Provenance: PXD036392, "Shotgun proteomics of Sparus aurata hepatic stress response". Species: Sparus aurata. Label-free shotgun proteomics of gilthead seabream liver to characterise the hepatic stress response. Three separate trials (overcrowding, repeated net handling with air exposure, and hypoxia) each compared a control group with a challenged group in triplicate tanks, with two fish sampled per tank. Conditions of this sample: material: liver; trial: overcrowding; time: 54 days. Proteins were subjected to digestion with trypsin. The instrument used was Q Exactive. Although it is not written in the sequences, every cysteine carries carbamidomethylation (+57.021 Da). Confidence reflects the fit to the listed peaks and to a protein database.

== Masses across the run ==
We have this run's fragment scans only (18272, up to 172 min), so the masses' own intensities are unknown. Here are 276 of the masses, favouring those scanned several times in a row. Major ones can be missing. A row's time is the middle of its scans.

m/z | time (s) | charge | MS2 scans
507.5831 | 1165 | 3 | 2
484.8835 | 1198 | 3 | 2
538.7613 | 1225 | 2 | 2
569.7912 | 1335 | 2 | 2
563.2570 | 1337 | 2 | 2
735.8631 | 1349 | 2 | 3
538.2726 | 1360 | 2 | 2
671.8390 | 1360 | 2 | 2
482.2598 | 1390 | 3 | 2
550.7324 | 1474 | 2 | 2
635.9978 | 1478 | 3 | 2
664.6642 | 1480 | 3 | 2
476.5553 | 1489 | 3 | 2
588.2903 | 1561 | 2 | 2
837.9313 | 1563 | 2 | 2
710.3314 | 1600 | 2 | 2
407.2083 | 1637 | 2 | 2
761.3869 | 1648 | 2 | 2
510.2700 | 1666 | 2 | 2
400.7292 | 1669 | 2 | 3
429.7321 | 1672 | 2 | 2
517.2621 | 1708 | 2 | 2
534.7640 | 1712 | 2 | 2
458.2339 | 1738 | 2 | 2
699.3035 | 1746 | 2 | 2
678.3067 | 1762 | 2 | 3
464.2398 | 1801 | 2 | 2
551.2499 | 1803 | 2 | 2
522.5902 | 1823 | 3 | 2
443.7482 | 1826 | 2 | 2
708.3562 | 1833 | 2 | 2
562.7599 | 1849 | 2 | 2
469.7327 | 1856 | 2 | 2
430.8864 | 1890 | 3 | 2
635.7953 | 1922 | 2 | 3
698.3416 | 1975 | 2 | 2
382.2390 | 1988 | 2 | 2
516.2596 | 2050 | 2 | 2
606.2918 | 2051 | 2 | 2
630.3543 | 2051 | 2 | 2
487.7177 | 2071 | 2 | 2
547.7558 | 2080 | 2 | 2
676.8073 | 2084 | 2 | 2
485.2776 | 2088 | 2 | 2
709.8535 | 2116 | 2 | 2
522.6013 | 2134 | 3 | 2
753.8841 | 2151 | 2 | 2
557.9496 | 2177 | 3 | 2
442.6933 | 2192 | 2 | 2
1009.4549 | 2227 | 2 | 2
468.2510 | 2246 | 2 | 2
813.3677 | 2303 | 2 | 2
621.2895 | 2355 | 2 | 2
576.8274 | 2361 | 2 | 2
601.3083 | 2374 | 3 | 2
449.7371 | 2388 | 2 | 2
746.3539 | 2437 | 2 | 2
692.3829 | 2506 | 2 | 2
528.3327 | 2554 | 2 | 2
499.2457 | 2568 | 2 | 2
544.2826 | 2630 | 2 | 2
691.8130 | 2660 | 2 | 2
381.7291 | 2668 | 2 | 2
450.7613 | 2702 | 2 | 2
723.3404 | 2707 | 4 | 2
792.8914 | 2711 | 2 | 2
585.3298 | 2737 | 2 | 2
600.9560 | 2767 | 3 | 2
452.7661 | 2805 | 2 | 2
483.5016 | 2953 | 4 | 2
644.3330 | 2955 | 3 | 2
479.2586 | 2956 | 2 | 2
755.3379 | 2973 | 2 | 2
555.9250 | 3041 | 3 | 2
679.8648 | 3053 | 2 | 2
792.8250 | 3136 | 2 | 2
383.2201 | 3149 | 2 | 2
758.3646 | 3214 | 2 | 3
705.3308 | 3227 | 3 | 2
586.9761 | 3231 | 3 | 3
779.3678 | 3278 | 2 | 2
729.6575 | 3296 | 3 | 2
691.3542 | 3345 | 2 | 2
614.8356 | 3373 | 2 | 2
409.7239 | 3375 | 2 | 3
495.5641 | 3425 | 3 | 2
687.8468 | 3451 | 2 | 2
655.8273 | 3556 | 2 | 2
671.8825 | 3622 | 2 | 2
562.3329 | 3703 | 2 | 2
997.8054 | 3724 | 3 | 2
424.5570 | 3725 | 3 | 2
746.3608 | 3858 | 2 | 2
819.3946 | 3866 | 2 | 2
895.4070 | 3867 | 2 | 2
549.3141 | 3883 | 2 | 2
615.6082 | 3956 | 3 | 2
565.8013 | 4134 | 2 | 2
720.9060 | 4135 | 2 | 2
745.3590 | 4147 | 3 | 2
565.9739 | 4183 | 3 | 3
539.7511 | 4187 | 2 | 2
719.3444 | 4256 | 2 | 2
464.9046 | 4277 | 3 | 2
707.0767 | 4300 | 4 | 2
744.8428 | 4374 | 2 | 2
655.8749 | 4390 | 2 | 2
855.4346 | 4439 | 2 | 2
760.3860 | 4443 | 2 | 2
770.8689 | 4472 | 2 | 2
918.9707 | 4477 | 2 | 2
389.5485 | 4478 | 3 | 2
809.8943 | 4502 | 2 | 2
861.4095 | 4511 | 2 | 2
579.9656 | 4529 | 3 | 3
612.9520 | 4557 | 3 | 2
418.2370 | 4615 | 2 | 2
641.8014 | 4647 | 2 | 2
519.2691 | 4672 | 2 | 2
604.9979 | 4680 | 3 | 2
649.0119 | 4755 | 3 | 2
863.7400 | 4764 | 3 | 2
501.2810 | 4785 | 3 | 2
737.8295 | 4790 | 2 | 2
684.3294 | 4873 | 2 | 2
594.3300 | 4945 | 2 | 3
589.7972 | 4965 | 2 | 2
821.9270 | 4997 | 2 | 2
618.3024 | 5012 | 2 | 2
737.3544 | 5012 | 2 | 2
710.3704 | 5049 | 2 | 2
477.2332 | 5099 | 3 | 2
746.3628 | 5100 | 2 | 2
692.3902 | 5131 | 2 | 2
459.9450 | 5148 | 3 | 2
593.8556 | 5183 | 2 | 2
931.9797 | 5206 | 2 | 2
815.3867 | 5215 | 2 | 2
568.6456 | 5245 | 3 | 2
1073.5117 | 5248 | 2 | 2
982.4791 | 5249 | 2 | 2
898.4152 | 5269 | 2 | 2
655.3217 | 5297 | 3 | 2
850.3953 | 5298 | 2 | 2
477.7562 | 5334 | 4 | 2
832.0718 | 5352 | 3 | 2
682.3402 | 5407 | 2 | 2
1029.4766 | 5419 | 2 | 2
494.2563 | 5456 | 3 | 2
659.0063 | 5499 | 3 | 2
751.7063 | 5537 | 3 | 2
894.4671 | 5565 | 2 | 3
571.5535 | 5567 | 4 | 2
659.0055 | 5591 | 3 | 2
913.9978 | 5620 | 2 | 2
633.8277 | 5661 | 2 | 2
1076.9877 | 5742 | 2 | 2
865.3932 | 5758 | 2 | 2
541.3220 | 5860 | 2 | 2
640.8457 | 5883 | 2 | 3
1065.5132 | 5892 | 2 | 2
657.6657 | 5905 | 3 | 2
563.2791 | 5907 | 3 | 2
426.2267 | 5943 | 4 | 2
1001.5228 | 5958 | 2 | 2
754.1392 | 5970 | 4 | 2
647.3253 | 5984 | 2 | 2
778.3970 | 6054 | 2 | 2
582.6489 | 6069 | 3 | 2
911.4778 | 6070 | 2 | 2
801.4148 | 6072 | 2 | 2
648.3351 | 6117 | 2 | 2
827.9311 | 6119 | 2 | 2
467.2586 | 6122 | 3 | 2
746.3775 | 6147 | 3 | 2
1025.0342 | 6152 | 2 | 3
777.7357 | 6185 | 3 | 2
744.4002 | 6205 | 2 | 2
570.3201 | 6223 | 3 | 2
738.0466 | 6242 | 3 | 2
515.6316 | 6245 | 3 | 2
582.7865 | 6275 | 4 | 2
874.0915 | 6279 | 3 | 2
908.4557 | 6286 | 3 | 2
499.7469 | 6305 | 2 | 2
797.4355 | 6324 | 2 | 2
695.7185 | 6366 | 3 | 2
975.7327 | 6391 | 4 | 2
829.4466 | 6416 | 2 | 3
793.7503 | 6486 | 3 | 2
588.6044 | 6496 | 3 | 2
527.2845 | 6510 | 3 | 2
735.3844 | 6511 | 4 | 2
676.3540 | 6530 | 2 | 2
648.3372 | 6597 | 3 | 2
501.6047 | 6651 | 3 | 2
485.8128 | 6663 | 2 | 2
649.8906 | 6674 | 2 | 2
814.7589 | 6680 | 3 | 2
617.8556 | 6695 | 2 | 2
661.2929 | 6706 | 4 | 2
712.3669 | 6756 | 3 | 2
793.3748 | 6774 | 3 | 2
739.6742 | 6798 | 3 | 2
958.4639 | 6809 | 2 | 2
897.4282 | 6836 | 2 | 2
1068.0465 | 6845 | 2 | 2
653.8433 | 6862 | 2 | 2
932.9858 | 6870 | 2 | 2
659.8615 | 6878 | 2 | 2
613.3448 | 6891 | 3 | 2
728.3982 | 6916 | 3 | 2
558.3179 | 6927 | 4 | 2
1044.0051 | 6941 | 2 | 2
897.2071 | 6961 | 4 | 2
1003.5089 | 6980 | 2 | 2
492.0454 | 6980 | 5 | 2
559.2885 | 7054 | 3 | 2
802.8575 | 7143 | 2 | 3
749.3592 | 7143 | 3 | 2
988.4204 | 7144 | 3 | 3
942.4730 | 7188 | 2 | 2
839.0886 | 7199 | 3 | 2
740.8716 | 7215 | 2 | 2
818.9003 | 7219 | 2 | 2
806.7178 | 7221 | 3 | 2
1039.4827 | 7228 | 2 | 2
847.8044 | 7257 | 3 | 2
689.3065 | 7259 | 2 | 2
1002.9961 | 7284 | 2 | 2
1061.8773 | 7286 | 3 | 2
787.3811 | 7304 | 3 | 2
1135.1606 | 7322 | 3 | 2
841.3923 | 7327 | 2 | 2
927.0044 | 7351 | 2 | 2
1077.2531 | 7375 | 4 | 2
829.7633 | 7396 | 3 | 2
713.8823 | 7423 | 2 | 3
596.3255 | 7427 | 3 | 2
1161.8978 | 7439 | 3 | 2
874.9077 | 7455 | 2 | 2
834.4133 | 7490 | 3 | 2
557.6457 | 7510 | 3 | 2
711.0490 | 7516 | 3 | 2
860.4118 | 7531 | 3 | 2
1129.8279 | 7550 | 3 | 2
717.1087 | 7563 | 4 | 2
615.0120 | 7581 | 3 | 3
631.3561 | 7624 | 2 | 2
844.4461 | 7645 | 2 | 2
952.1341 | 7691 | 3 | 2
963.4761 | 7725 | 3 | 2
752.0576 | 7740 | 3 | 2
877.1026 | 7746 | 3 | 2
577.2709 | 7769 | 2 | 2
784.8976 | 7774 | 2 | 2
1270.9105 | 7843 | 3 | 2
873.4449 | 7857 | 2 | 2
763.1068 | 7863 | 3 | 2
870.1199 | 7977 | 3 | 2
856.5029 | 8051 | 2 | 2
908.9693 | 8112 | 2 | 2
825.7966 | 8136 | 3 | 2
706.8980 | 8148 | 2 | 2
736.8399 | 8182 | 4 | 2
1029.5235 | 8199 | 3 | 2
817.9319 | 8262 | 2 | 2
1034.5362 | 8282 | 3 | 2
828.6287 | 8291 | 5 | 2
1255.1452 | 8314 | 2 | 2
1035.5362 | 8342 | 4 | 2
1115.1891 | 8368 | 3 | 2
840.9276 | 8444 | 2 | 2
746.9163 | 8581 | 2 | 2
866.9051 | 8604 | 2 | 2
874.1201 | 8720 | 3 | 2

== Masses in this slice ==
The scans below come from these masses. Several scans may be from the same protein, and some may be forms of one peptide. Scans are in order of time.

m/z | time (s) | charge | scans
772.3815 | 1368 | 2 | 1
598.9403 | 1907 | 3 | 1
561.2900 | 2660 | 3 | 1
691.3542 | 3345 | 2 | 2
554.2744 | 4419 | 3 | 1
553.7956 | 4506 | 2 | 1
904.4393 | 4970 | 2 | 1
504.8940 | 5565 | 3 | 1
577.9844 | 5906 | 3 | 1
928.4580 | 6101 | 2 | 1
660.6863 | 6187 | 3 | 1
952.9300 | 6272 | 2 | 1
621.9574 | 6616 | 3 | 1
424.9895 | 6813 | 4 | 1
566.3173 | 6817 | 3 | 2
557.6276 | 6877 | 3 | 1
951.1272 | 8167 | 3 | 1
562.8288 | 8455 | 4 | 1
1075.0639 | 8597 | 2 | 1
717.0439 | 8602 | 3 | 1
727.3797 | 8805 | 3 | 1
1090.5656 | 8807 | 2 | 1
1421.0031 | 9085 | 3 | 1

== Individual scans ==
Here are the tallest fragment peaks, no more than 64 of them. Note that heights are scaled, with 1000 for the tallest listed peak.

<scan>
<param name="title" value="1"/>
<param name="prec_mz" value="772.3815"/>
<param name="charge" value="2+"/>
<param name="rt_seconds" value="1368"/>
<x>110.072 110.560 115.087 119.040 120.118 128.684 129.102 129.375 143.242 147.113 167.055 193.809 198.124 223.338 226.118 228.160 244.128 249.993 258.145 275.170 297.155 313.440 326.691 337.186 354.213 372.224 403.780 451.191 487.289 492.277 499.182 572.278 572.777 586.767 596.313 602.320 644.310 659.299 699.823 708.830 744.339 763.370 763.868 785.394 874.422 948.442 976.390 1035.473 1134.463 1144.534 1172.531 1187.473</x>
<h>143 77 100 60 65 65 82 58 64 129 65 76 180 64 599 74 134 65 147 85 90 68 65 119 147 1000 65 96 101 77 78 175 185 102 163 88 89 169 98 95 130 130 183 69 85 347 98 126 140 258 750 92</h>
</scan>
Peptide call: LTADFREDSHPQK 0.99
Peak labels: [(110.072, "Imm-H"), (129.102, "y1-18"), (147.113, "y1"), (198.124, "internal PQ-28"), (226.118, "internal PQ"), (258.145, "y2-17"), (275.170, "y2"), (354.213, "y3-18"), (372.224, "y3"), (572.278, "y9^2"), (572.777, "y9^2+i"), (586.767, "b10^2"), (596.313, "y5"), (763.370, "precursor-18^2"), (763.868, "precursor-17^2"), (948.442, "b8"), (1035.473, "b9"), (1144.534, "a10"), (1172.531, "b10")]

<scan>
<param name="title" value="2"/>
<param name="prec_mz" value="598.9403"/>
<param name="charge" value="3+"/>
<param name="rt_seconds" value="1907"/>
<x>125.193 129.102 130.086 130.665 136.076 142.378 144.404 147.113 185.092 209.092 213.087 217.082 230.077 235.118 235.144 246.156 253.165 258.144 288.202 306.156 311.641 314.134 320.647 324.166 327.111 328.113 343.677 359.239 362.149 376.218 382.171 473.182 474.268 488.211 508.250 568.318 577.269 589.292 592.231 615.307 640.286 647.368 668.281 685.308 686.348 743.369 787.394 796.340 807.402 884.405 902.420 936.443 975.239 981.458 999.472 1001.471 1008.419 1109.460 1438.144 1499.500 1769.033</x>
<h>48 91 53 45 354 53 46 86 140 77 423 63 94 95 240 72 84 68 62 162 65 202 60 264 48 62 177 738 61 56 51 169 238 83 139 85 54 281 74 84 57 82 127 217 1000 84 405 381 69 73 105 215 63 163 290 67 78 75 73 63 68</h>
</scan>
Peptide call: VSHPSCQPDTPDDLRA 0.99
Peak labels: [(185.092, "internal PS"), (213.087, "internal PD"), (217.082, "internal DT"), (235.118, "internal HP"), (246.156, "y2"), (306.156, "b3-18"), (314.134, "internal PDT"), (324.166, "b3"), (328.113, "internal PDD"), (343.677, "y6^2"), (359.239, "y3"), (473.182, "internal PSCQ"), (474.268, "y4"), (508.250, "b5"), (589.292, "y5"), (640.286, "a6"), (668.281, "b6"), (686.348, "y6"), (787.394, "y7"), (796.340, "b7"), (884.405, "y8-18"), (902.420, "y8"), (981.458, "y9-18"), (999.472, "y9"), (1008.419, "b9"), (1109.460, "b10")]

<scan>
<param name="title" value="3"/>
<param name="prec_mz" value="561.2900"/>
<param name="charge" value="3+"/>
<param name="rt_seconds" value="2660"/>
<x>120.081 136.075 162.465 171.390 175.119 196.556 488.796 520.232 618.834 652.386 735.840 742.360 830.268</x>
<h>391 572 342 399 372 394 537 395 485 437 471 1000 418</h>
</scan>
Peptide call: VVSCMEHAVAAVRPR 0.90
Peak labels: [(175.119, "y1"), (488.796, "y9^2"), (618.834, "y11^2"), (652.386, "y6-17"), (742.360, "y13^2")]

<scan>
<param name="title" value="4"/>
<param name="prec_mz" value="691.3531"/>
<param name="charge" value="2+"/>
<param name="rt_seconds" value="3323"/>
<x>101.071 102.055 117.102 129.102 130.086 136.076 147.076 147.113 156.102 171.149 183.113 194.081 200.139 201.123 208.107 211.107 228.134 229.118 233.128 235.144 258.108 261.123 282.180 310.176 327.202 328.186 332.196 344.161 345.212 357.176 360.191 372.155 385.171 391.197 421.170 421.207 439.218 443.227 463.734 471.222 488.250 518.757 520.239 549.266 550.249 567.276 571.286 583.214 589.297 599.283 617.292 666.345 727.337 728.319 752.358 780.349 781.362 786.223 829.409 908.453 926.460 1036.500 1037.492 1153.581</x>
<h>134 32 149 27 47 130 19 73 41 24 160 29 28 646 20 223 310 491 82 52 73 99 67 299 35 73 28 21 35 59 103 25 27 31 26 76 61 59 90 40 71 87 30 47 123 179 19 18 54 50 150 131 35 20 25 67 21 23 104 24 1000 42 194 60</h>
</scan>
Peptide call: EVVQPYVQEYK 0.99
Peak labels: [(101.071, "Imm-Q"), (102.055, "a1"), (129.102, "y1-18"), (130.086, "y1-17"), (136.076, "Imm-Y"), (147.113, "y1"), (200.139, "internal VQ-28"), (201.123, "a2"), (211.107, "b2-18"), (228.134, "internal VQ"), (229.118, "b2"), (233.128, "internal PY-28"), (258.108, "internal QE"), (261.123, "internal PY"), (310.176, "y2"), (327.202, "internal VVQ"), (328.186, "b3"), (357.176, "internal VQE"), (360.191, "internal PYV"), (391.197, "internal YVQ"), (421.170, "internal QEY"), (421.207, "y3-18"), (439.218, "y3"), (463.734, "y7^2"), (488.250, "internal VQPY"), (518.757, "y8-18^2"), (520.239, "internal YVQE"), (549.266, "y4-18"), (550.249, "y4-17"), (567.276, "y4"), (617.292, "internal PYVQE"), (666.345, "y5"), (829.409, "y6"), (908.453, "y7-18"), (926.460, "y7"), (1036.500, "y8-18"), (1037.492, "y8-17"), (1153.581, "y9")]

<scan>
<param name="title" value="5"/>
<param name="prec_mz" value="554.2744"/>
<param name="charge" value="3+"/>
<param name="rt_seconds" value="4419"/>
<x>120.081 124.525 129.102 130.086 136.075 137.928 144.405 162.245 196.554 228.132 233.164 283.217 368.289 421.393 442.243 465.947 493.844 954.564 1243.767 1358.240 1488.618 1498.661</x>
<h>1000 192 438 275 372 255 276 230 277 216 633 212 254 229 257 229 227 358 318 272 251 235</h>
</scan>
Peptide call: unknown

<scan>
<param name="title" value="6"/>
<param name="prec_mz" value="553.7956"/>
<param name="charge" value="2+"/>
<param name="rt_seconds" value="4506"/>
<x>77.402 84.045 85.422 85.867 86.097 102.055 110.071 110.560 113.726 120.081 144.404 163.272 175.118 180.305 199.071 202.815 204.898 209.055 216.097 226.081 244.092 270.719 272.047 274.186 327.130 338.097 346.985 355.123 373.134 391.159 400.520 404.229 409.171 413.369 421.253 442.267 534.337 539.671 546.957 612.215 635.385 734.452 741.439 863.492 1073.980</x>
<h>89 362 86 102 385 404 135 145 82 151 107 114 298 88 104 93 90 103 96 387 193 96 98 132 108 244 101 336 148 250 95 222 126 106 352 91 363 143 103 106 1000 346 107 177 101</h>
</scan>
Peptide call: ENEVTIFVR 0.99
Peak labels: [(84.045, "Imm-E-18"), (86.097, "Imm-L/I"), (102.055, "a1"), (120.081, "Imm-F"), (175.118, "y1"), (216.097, "a2"), (226.081, "b2-18"), (244.092, "b2"), (274.186, "y2"), (355.123, "b3-18"), (373.134, "b3"), (404.229, "y3-17"), (421.253, "y3"), (534.337, "y4"), (635.385, "y5"), (734.452, "y6"), (863.492, "y7")]

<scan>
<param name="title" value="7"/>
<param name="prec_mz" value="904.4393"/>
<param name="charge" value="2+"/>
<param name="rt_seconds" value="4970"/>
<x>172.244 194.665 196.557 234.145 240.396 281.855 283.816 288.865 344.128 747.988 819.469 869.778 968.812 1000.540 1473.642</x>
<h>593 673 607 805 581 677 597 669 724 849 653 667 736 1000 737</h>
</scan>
Peptide call: WETPYMHSLSTVAASK 0.60; else anything else 0.40
Peak labels: [(234.145, "y2"), (1000.540, "y10")]

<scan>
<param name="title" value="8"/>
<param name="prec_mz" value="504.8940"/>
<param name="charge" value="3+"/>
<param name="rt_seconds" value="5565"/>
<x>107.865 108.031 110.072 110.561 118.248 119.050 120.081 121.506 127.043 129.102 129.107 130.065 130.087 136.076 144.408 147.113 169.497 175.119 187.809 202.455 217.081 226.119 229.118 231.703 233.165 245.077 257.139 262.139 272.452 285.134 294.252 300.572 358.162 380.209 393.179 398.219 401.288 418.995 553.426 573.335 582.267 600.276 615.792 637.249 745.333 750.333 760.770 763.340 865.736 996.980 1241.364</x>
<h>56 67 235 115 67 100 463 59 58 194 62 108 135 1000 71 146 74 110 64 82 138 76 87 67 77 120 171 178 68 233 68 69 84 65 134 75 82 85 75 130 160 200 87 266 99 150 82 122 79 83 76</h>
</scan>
Peptide call: HFIDSYLDEMDK 0.99
Peak labels: [(110.072, "Imm-H"), (120.081, "Imm-F"), (129.102, "y1-18"), (130.087, "y1-17"), (136.076, "Imm-Y"), (147.113, "y1"), (217.081, "internal DE-28"), (229.118, "internal ID"), (245.077, "internal DE"), (257.139, "a2"), (262.139, "y2"), (285.134, "b2"), (358.162, "internal LDE"), (380.209, "b3-18"), (393.179, "y3"), (398.219, "b3"), (582.267, "b5-18"), (600.276, "b5"), (637.249, "y5"), (745.333, "b6-18"), (750.333, "y6"), (763.340, "b6")]

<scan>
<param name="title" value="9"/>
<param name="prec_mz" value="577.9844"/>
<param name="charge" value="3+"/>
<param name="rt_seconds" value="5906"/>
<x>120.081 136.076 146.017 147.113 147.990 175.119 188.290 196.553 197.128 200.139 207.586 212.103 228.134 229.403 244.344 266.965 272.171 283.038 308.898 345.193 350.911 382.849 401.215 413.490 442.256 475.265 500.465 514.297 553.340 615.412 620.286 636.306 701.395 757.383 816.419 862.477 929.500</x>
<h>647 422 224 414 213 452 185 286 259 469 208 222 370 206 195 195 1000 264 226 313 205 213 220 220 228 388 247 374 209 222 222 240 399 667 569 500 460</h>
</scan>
Peptide call: QLLHVDVGINELEPR 0.90
Peak labels: [(175.119, "y1"), (272.171, "y2"), (401.215, "y3"), (475.265, "b4-17"), (514.297, "y4"), (757.383, "y6"), (862.477, "b8")]

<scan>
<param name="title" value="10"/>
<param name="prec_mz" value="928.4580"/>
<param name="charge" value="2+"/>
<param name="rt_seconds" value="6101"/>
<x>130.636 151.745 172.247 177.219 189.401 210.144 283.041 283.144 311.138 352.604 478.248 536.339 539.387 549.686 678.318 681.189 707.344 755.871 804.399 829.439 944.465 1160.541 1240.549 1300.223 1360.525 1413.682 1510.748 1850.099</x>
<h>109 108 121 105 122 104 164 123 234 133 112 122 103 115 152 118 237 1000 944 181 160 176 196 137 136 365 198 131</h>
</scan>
Peptide call: FTPPPGVSEDDLDLTPR 0.90
Peak labels: [(707.344, "y13^2"), (755.871, "y14^2"), (804.399, "y15^2"), (829.439, "y7"), (944.465, "y8"), (1160.541, "y10"), (1413.682, "y13"), (1510.748, "y14")]

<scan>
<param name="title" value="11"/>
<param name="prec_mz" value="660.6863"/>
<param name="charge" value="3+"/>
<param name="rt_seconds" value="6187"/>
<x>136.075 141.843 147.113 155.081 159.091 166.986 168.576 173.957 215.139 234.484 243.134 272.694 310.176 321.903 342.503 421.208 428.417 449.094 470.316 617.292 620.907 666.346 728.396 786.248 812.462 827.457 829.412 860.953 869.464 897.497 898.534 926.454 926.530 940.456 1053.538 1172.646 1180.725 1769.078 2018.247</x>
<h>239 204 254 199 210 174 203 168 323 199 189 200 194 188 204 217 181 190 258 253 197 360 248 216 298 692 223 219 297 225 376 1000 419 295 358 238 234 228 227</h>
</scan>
Compared with scan 4, this peptide measures about 598.35 Da heavier. Recurring here: that scan's y1, y2, y5, y6 and y7. Shifted by that mass: that scan's b2 to 827.457 (b7 here), b3 to 926.530 (b8 here).
Peptide call: LESLREVVQPYVQEYK 0.99
Peak labels: [(136.075, "Imm-Y"), (147.113, "y1"), (215.139, "a2"), (243.134, "b2"), (310.176, "y2"), (421.208, "y3-18"), (617.292, "internal PYVQE"), (666.346, "y5"), (728.396, "b6"), (827.457, "b7"), (829.412, "y6"), (860.953, "y14-17^2"), (869.464, "y14^2"), (898.534, "a8"), (926.454, "y7"), (926.530, "b8")]

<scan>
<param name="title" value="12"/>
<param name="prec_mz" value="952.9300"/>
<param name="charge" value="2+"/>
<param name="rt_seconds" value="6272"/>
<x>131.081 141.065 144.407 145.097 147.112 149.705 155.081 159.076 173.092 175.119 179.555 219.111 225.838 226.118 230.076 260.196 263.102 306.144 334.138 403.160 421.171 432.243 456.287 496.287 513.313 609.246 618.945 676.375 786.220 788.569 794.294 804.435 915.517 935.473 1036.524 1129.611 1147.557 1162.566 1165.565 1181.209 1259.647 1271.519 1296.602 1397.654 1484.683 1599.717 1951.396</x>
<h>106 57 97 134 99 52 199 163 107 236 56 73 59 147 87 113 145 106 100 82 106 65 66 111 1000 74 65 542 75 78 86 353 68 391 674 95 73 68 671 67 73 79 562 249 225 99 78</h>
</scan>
Peptide call: SAFDSTMETMQYPQIR 0.99
Peak labels: [(131.081, "a2"), (141.065, "b2-18"), (159.076, "b2"), (175.119, "y1"), (219.111, "internal AF"), (226.118, "internal PQ"), (263.102, "internal FD"), (306.144, "b3"), (334.138, "internal AFD"), (403.160, "b4-18"), (421.171, "b4"), (496.287, "y4-17"), (513.313, "y4"), (609.246, "b6"), (676.375, "y5"), (804.435, "y6"), (935.473, "y7"), (1036.524, "y8"), (1147.557, "y9-18"), (1165.565, "y9"), (1296.602, "y10"), (1397.654, "y11"), (1484.683, "y12"), (1599.717, "y13")]

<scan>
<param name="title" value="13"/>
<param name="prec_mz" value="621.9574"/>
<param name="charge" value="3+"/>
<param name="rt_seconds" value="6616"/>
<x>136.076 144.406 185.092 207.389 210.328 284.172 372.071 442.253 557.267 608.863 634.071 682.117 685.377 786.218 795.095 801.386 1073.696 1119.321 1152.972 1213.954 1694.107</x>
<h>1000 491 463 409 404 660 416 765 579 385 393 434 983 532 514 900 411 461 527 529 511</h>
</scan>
Peptide call: DEPSVAAMVYPFTGDHK 0.60; else anything else 0.40
Peak labels: [(136.076, "Imm-Y"), (284.172, "y2"), (557.267, "y5"), (801.386, "y7")]

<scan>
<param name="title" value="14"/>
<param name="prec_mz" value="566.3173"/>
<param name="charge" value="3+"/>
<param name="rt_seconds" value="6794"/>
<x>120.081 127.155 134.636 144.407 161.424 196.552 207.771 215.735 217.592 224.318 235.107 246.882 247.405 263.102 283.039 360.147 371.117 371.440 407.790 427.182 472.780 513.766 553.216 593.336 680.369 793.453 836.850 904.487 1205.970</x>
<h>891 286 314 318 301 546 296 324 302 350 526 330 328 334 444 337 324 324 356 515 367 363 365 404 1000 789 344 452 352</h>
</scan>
Peptide call: KHPDVDVLISFASLR 0.60; else anything else 0.40
Peak labels: [(120.081, "Imm-F"), (427.182, "internal PDVD"), (593.336, "y5"), (680.369, "y6"), (793.453, "y7"), (904.487, "b8")]

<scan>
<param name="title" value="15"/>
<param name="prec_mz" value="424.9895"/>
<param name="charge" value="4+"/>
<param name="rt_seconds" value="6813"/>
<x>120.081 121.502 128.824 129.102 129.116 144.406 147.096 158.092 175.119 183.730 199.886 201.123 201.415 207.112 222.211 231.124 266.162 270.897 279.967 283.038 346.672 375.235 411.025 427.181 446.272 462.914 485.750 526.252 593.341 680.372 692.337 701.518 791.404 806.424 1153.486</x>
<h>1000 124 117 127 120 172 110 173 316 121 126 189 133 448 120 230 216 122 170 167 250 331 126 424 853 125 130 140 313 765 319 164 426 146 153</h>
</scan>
Peptide call: KHPDVDVLISFASLR 0.99
Peak labels: [(120.081, "Imm-F"), (158.092, "y1-17"), (175.119, "y1"), (201.123, "internal IS"), (266.162, "b2"), (346.672, "b6^2"), (375.235, "y3"), (427.181, "internal PDVD"), (446.272, "y4"), (526.252, "internal PDVDV"), (593.341, "y5"), (680.372, "y6"), (692.337, "b6"), (791.404, "b7")]

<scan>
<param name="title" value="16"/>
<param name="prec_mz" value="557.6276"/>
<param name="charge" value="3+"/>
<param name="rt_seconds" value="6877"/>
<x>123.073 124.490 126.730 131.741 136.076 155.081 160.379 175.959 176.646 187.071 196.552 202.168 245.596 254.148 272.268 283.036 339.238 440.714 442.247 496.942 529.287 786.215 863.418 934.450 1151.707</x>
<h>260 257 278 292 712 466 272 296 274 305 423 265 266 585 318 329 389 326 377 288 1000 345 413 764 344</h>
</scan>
Peptide call: ADAPGVILAGYNPAWR 0.90
Peak labels: [(136.076, "Imm-Y"), (187.071, "b2"), (254.148, "internal PGV"), (529.287, "y4"), (863.418, "y7"), (934.450, "y8")]

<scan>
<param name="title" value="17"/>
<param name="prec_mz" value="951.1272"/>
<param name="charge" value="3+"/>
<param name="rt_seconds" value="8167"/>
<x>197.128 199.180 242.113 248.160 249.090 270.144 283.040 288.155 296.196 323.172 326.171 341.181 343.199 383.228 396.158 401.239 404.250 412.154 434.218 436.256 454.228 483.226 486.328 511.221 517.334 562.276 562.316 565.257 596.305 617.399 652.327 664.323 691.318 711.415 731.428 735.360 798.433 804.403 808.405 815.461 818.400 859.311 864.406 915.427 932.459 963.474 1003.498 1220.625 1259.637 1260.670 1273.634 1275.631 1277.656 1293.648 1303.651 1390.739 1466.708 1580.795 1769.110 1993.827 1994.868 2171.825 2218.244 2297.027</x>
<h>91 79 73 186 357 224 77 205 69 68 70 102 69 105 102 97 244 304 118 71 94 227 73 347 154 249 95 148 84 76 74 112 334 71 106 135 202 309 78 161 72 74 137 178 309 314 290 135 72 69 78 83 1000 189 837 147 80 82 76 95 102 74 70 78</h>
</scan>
Peptide call: NTGELFAQAPVEQYPGSVVEAVTDSSR 0.90
Peak labels: [(242.113, "internal PGS"), (326.171, "internal PVE"), (341.181, "internal PGSV"), (343.199, "internal GSVV"), (454.228, "internal PVEQ"), (565.257, "y5"), (652.327, "y13^2"), (664.323, "y6"), (735.360, "y7"), (864.406, "y8"), (915.427, "b9-17"), (932.459, "b9"), (963.474, "y9"), (1303.651, "y13"), (1466.708, "y14")]
Further peaks fit a co-eluting peptide: SSILLDVKPWDDETDMAQLEQCVR/3 at m/z 950.12, with b3 288.155, b4 401.239, y3 434.218, y4 562.276, y5 691.318, y6 804.403, y8 1003.498

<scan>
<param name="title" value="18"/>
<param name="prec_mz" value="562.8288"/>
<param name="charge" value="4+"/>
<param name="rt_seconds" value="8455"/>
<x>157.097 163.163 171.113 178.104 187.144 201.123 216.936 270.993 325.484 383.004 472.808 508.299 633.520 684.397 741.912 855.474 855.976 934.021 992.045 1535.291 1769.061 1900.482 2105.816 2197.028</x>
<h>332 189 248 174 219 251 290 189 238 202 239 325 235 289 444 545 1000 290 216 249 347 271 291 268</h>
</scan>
Peptide call: LGLVGVNLDLNGVREWLKPR 0.60; else anything else 0.40
Peak labels: [(171.113, "b2"), (684.397, "y11^2"), (741.912, "y12^2"), (855.474, "y14^2"), (855.976, "y14^2+i")]

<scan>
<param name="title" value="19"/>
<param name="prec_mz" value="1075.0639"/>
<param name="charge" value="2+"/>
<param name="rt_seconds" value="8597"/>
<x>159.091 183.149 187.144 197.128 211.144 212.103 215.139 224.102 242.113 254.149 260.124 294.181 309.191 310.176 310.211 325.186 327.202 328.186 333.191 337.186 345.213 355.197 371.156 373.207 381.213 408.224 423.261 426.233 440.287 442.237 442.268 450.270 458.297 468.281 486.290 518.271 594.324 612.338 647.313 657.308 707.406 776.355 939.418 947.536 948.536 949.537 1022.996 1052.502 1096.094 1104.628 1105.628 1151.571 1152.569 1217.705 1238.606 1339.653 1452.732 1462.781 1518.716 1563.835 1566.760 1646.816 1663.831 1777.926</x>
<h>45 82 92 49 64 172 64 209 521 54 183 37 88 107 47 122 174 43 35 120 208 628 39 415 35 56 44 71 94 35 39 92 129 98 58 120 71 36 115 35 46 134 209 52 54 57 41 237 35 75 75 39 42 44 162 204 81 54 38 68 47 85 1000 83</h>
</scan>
Peptide call: GTTIIPNLTSVLYEEGQWK 0.99
Peak labels: [(159.091, "Imm-W"), (183.149, "internal IP-28"), (187.144, "internal TI-28"), (197.128, "internal TI-18"), (211.144, "internal IP"), (212.103, "internal PN"), (215.139, "internal TI"), (242.113, "b3-18"), (260.124, "b3"), (325.186, "internal IPN"), (333.191, "y2"), (345.213, "a4"), (355.197, "b4-18"), (373.207, "b4"), (426.233, "internal PNLT"), (458.297, "a5"), (468.281, "b5-18"), (486.290, "b5"), (518.271, "y4"), (612.338, "internal PNLTSV"), (647.313, "y5"), (776.355, "y6"), (939.418, "y7"), (1052.502, "y8"), (1151.571, "y9"), (1152.569, "y9+i"), (1238.606, "y10"), (1339.653, "y11"), (1452.732, "y12"), (1646.816, "y14-17"), (1663.831, "y14")]

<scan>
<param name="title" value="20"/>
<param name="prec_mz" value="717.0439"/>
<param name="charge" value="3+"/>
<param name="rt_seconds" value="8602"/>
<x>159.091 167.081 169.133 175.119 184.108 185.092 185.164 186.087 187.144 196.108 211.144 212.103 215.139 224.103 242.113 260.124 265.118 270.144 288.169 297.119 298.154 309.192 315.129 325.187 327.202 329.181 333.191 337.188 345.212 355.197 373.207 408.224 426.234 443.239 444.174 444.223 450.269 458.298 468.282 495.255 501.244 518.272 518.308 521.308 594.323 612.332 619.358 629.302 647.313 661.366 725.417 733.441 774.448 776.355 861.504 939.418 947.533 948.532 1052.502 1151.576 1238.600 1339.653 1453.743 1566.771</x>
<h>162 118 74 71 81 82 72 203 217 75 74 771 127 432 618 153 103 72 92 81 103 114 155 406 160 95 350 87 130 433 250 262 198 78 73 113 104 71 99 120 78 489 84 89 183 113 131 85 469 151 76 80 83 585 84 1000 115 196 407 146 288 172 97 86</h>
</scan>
Same neutral mass as scan 19, in a different charge state and at about the same time. The peaks in common include that scan's y4, y5, y6, y7, y8, y9, y10 and y11.
Peptide call: GTTIIPNLTSVLYEEGQWK 0.99
Peak labels: [(159.091, "Imm-W"), (184.108, "internal PN-28"), (186.087, "internal GQ"), (187.144, "internal TI-28"), (211.144, "internal IP"), (212.103, "internal PN"), (215.139, "internal TI"), (242.113, "b3-18"), (260.124, "b3"), (297.119, "internal EGQ-18"), (315.129, "internal EGQ"), (325.187, "internal IPN"), (329.181, "internal NLT"), (333.191, "y2"), (345.212, "a4"), (355.197, "b4-18"), (373.207, "b4"), (426.234, "internal PNLT"), (443.239, "y3-18"), (444.174, "internal EEGQ"), (444.223, "y3-17"), (468.282, "b5-18"), (501.244, "y4-17"), (518.272, "y4"), (612.332, "internal PNLTSV"), (629.302, "y5-18"), (647.313, "y5"), (776.355, "y6"), (939.418, "y7"), (1052.502, "y8"), (1151.576, "y9"), (1238.600, "y10"), (1339.653, "y11"), (1566.771, "y13")]

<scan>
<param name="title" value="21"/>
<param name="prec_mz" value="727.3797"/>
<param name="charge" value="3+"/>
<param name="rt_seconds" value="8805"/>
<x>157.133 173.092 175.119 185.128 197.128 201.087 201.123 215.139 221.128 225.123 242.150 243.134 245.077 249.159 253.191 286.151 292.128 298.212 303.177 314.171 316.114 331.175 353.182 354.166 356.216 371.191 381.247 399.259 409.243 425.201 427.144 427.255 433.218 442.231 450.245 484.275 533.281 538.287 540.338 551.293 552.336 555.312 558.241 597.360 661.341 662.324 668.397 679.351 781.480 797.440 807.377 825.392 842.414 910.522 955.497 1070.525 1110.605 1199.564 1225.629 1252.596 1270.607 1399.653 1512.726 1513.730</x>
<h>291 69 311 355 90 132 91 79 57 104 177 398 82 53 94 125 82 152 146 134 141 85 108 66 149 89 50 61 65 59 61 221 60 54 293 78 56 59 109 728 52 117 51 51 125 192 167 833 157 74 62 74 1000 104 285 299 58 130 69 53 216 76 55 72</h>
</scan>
Peptide call: ALLELQLEAEDLYQTFQR 0.99
Peak labels: [(157.133, "a2"), (173.092, "internal EA-28"), (175.119, "y1"), (185.128, "b2"), (201.087, "internal EA"), (215.139, "internal LE-28"), (225.123, "internal LE-18"), (242.150, "internal LQ"), (243.134, "internal LE"), (245.077, "internal ED"), (286.151, "y2-17"), (292.128, "internal YQ"), (298.212, "b3"), (303.177, "y2"), (314.171, "internal LEA"), (316.114, "internal AED"), (331.175, "y5-18^2"), (353.182, "internal ELQ-18"), (356.216, "internal LLE"), (371.191, "internal ELQ"), (399.259, "a4"), (409.243, "b4-18"), (427.255, "b4"), (433.218, "y3-17"), (442.231, "internal QLEA"), (450.245, "y3"), (484.275, "internal LELQ"), (533.281, "y4-18"), (540.338, "b5"), (551.293, "y4"), (661.341, "y5-18"), (662.324, "y5-17"), (668.397, "b6"), (679.351, "y5"), (781.480, "b7"), (825.392, "y6-17"), (842.414, "y6"), (910.522, "b8"), (955.497, "y7"), (1070.525, "y8"), (1110.605, "b10"), (1199.564, "y9"), (1225.629, "b11"), (1252.596, "y10-18"), (1270.607, "y10"), (1399.653, "y11"), (1512.726, "y12"), (1513.730, "y12+i")]

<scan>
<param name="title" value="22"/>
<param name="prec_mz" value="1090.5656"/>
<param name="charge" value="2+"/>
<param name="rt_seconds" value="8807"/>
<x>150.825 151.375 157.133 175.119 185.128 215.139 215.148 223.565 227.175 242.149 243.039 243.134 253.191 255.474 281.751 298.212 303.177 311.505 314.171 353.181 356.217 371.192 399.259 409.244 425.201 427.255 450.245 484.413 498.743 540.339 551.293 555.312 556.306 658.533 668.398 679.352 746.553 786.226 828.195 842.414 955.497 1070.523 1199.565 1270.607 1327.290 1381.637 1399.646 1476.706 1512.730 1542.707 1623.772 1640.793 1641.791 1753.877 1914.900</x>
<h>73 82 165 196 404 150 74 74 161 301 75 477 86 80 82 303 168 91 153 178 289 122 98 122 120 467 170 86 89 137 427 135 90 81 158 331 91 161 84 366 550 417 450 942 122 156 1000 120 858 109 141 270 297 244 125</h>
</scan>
The same neutral mass as scan 21, at another charge and at about the same time. Recurring here: that scan's y5, y6, y7, y8, y9, y10, y11 and y12.
Peptide call: ALLELQLEAEDLYQTFQR 0.99
Peak labels: [(157.133, "a2"), (175.119, "y1"), (185.128, "b2"), (215.139, "internal LE-28"), (227.175, "internal LL"), (242.149, "internal LQ"), (243.134, "internal LE"), (298.212, "b3"), (303.177, "y2"), (314.171, "internal LEA"), (353.181, "internal ELQ-18"), (356.217, "internal LLE"), (371.192, "internal ELQ"), (399.259, "a4"), (409.244, "b4-18"), (427.255, "b4"), (450.245, "y3"), (540.339, "b5"), (551.293, "y4"), (668.398, "b6"), (679.352, "y5"), (842.414, "y6"), (955.497, "y7"), (1070.523, "y8"), (1199.565, "y9"), (1270.607, "y10"), (1381.637, "y11-18"), (1399.646, "y11"), (1512.730, "y12"), (1623.772, "y13-17"), (1640.793, "y13"), (1641.791, "y13+i"), (1753.877, "y14")]

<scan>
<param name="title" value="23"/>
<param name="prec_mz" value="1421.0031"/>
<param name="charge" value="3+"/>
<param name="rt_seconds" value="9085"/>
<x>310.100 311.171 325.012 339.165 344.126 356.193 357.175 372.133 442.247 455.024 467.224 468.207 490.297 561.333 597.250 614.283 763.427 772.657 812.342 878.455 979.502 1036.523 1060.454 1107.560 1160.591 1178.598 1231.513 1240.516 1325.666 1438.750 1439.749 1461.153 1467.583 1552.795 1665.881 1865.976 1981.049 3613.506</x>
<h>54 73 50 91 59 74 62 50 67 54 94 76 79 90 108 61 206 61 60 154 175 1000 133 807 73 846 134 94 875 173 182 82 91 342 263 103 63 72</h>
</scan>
Peptide call: QNLEESEVTNSYFHDDNLMETVLNLFAAGTDTTATTLR 0.90
Peak labels: [(339.165, "b3-17"), (356.193, "b3"), (357.175, "internal NLE"), (467.224, "b4-18"), (468.207, "b4-17"), (490.297, "y4"), (561.333, "y5"), (597.250, "b5-17"), (614.283, "b5"), (763.427, "y7"), (812.342, "b7-18"), (878.455, "y8"), (979.502, "y9"), (1036.523, "y10"), (1107.560, "y11"), (1160.591, "y12-18"), (1178.598, "y12"), (1240.516, "b21-17^2"), (1325.666, "y13"), (1438.750, "y14"), (1439.749, "y14+i"), (1552.795, "y15"), (1665.881, "y16"), (1865.976, "y18")]

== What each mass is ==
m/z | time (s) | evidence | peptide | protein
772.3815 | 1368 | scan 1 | LTADFREDSHPQK | GOT1
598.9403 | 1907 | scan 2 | VSHPSCQPDTPDDLRA | GSTZ1
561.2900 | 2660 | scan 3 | VVSCMEHAVAAVRPR | DHRS9
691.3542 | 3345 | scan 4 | EVVQPYVQEYK | apoa1
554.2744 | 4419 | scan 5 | unlabelled | -
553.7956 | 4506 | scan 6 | ENEVTIFVR | a variant or close relative of ACLY
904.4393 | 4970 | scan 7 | WETPYMHSLSTVAASK (uncertain) | GAMT, if the peptide is right
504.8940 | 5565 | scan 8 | HFIDSYLDEMDK | Cytochrome P450, family 2, subfamily X, polypeptide 9 (A0A671VJ39)
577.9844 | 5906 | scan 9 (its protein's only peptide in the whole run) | QLLHVDVGINELEPR | ethanolamine kinase (A0A671YJH0) (rests on one peptide)
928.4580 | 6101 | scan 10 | FTPPPGVSEDDLDLTPR | Uncharacterized protein (A0A671X3S2)
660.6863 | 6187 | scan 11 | LESLREVVQPYVQEYK | apoa1
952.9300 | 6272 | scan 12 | SAFDSTMETMQYPQIR | ACLY
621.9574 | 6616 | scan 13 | DEPSVAAMVYPFTGDHK (uncertain) | ACLY, if the peptide is right
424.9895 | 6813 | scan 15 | KHPDVDVLISFASLR | ACLY
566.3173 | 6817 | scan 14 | KHPDVDVLISFASLR (uncertain) | ACLY, if the peptide is right
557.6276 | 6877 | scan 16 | ADAPGVILAGYNPAWR | Cytochrome P450, family 2, subfamily X, polypeptide 9 (A0A671VJ39)
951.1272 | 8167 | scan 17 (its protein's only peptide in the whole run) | NTGELFAQAPVEQYPGSVVEAVTDSSR | NECAP2 (rests on one peptide)
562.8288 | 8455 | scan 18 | LGLVGVNLDLNGVREWLKPR (uncertain) | ACLY, if the peptide is right
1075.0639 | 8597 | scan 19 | GTTIIPNLTSVLYEEGQWK | Cytochrome P450, family 2, subfamily X, polypeptide 9 (A0A671VJ39)
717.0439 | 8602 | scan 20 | GTTIIPNLTSVLYEEGQWK | Cytochrome P450, family 2, subfamily X, polypeptide 9 (A0A671VJ39)
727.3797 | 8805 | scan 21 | ALLELQLEAEDLYQTFQR | EEF2
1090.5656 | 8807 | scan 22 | ALLELQLEAEDLYQTFQR | EEF2
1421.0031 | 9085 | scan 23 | QNLEESEVTNSYFHDDNLMETVLNLFAAGTDTTATTLR | Uncharacterized protein (A0A671X3S2)

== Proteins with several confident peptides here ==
- Scans 4 and 11: 2 peptides of Apolipoprotein A-I (apoa1, O42175). These scans cover residues 198-213 of its 260 residues.
- Scans 6, 12 and 15: 3 peptides of ATP-citrate synthase (ACLY, A0A671XM43) or of its close relatives. Scans 13, 14 and 18 may belong here too.
- Scans 8, 16, 19 and 20: 3 peptides of Cytochrome P450, family 2, subfamily X, polypeptide 9 (LOC115586055, A0A671VJ39). These scans cover residues 110-125, 268-279 and 389-407 of its 494 residues.
- Scans 10 and 23: 2 peptides of Uncharacterized protein (LOC115574503, A0A671X3S2). These scans cover residues 286-323 and 473-489 of its 507 residues.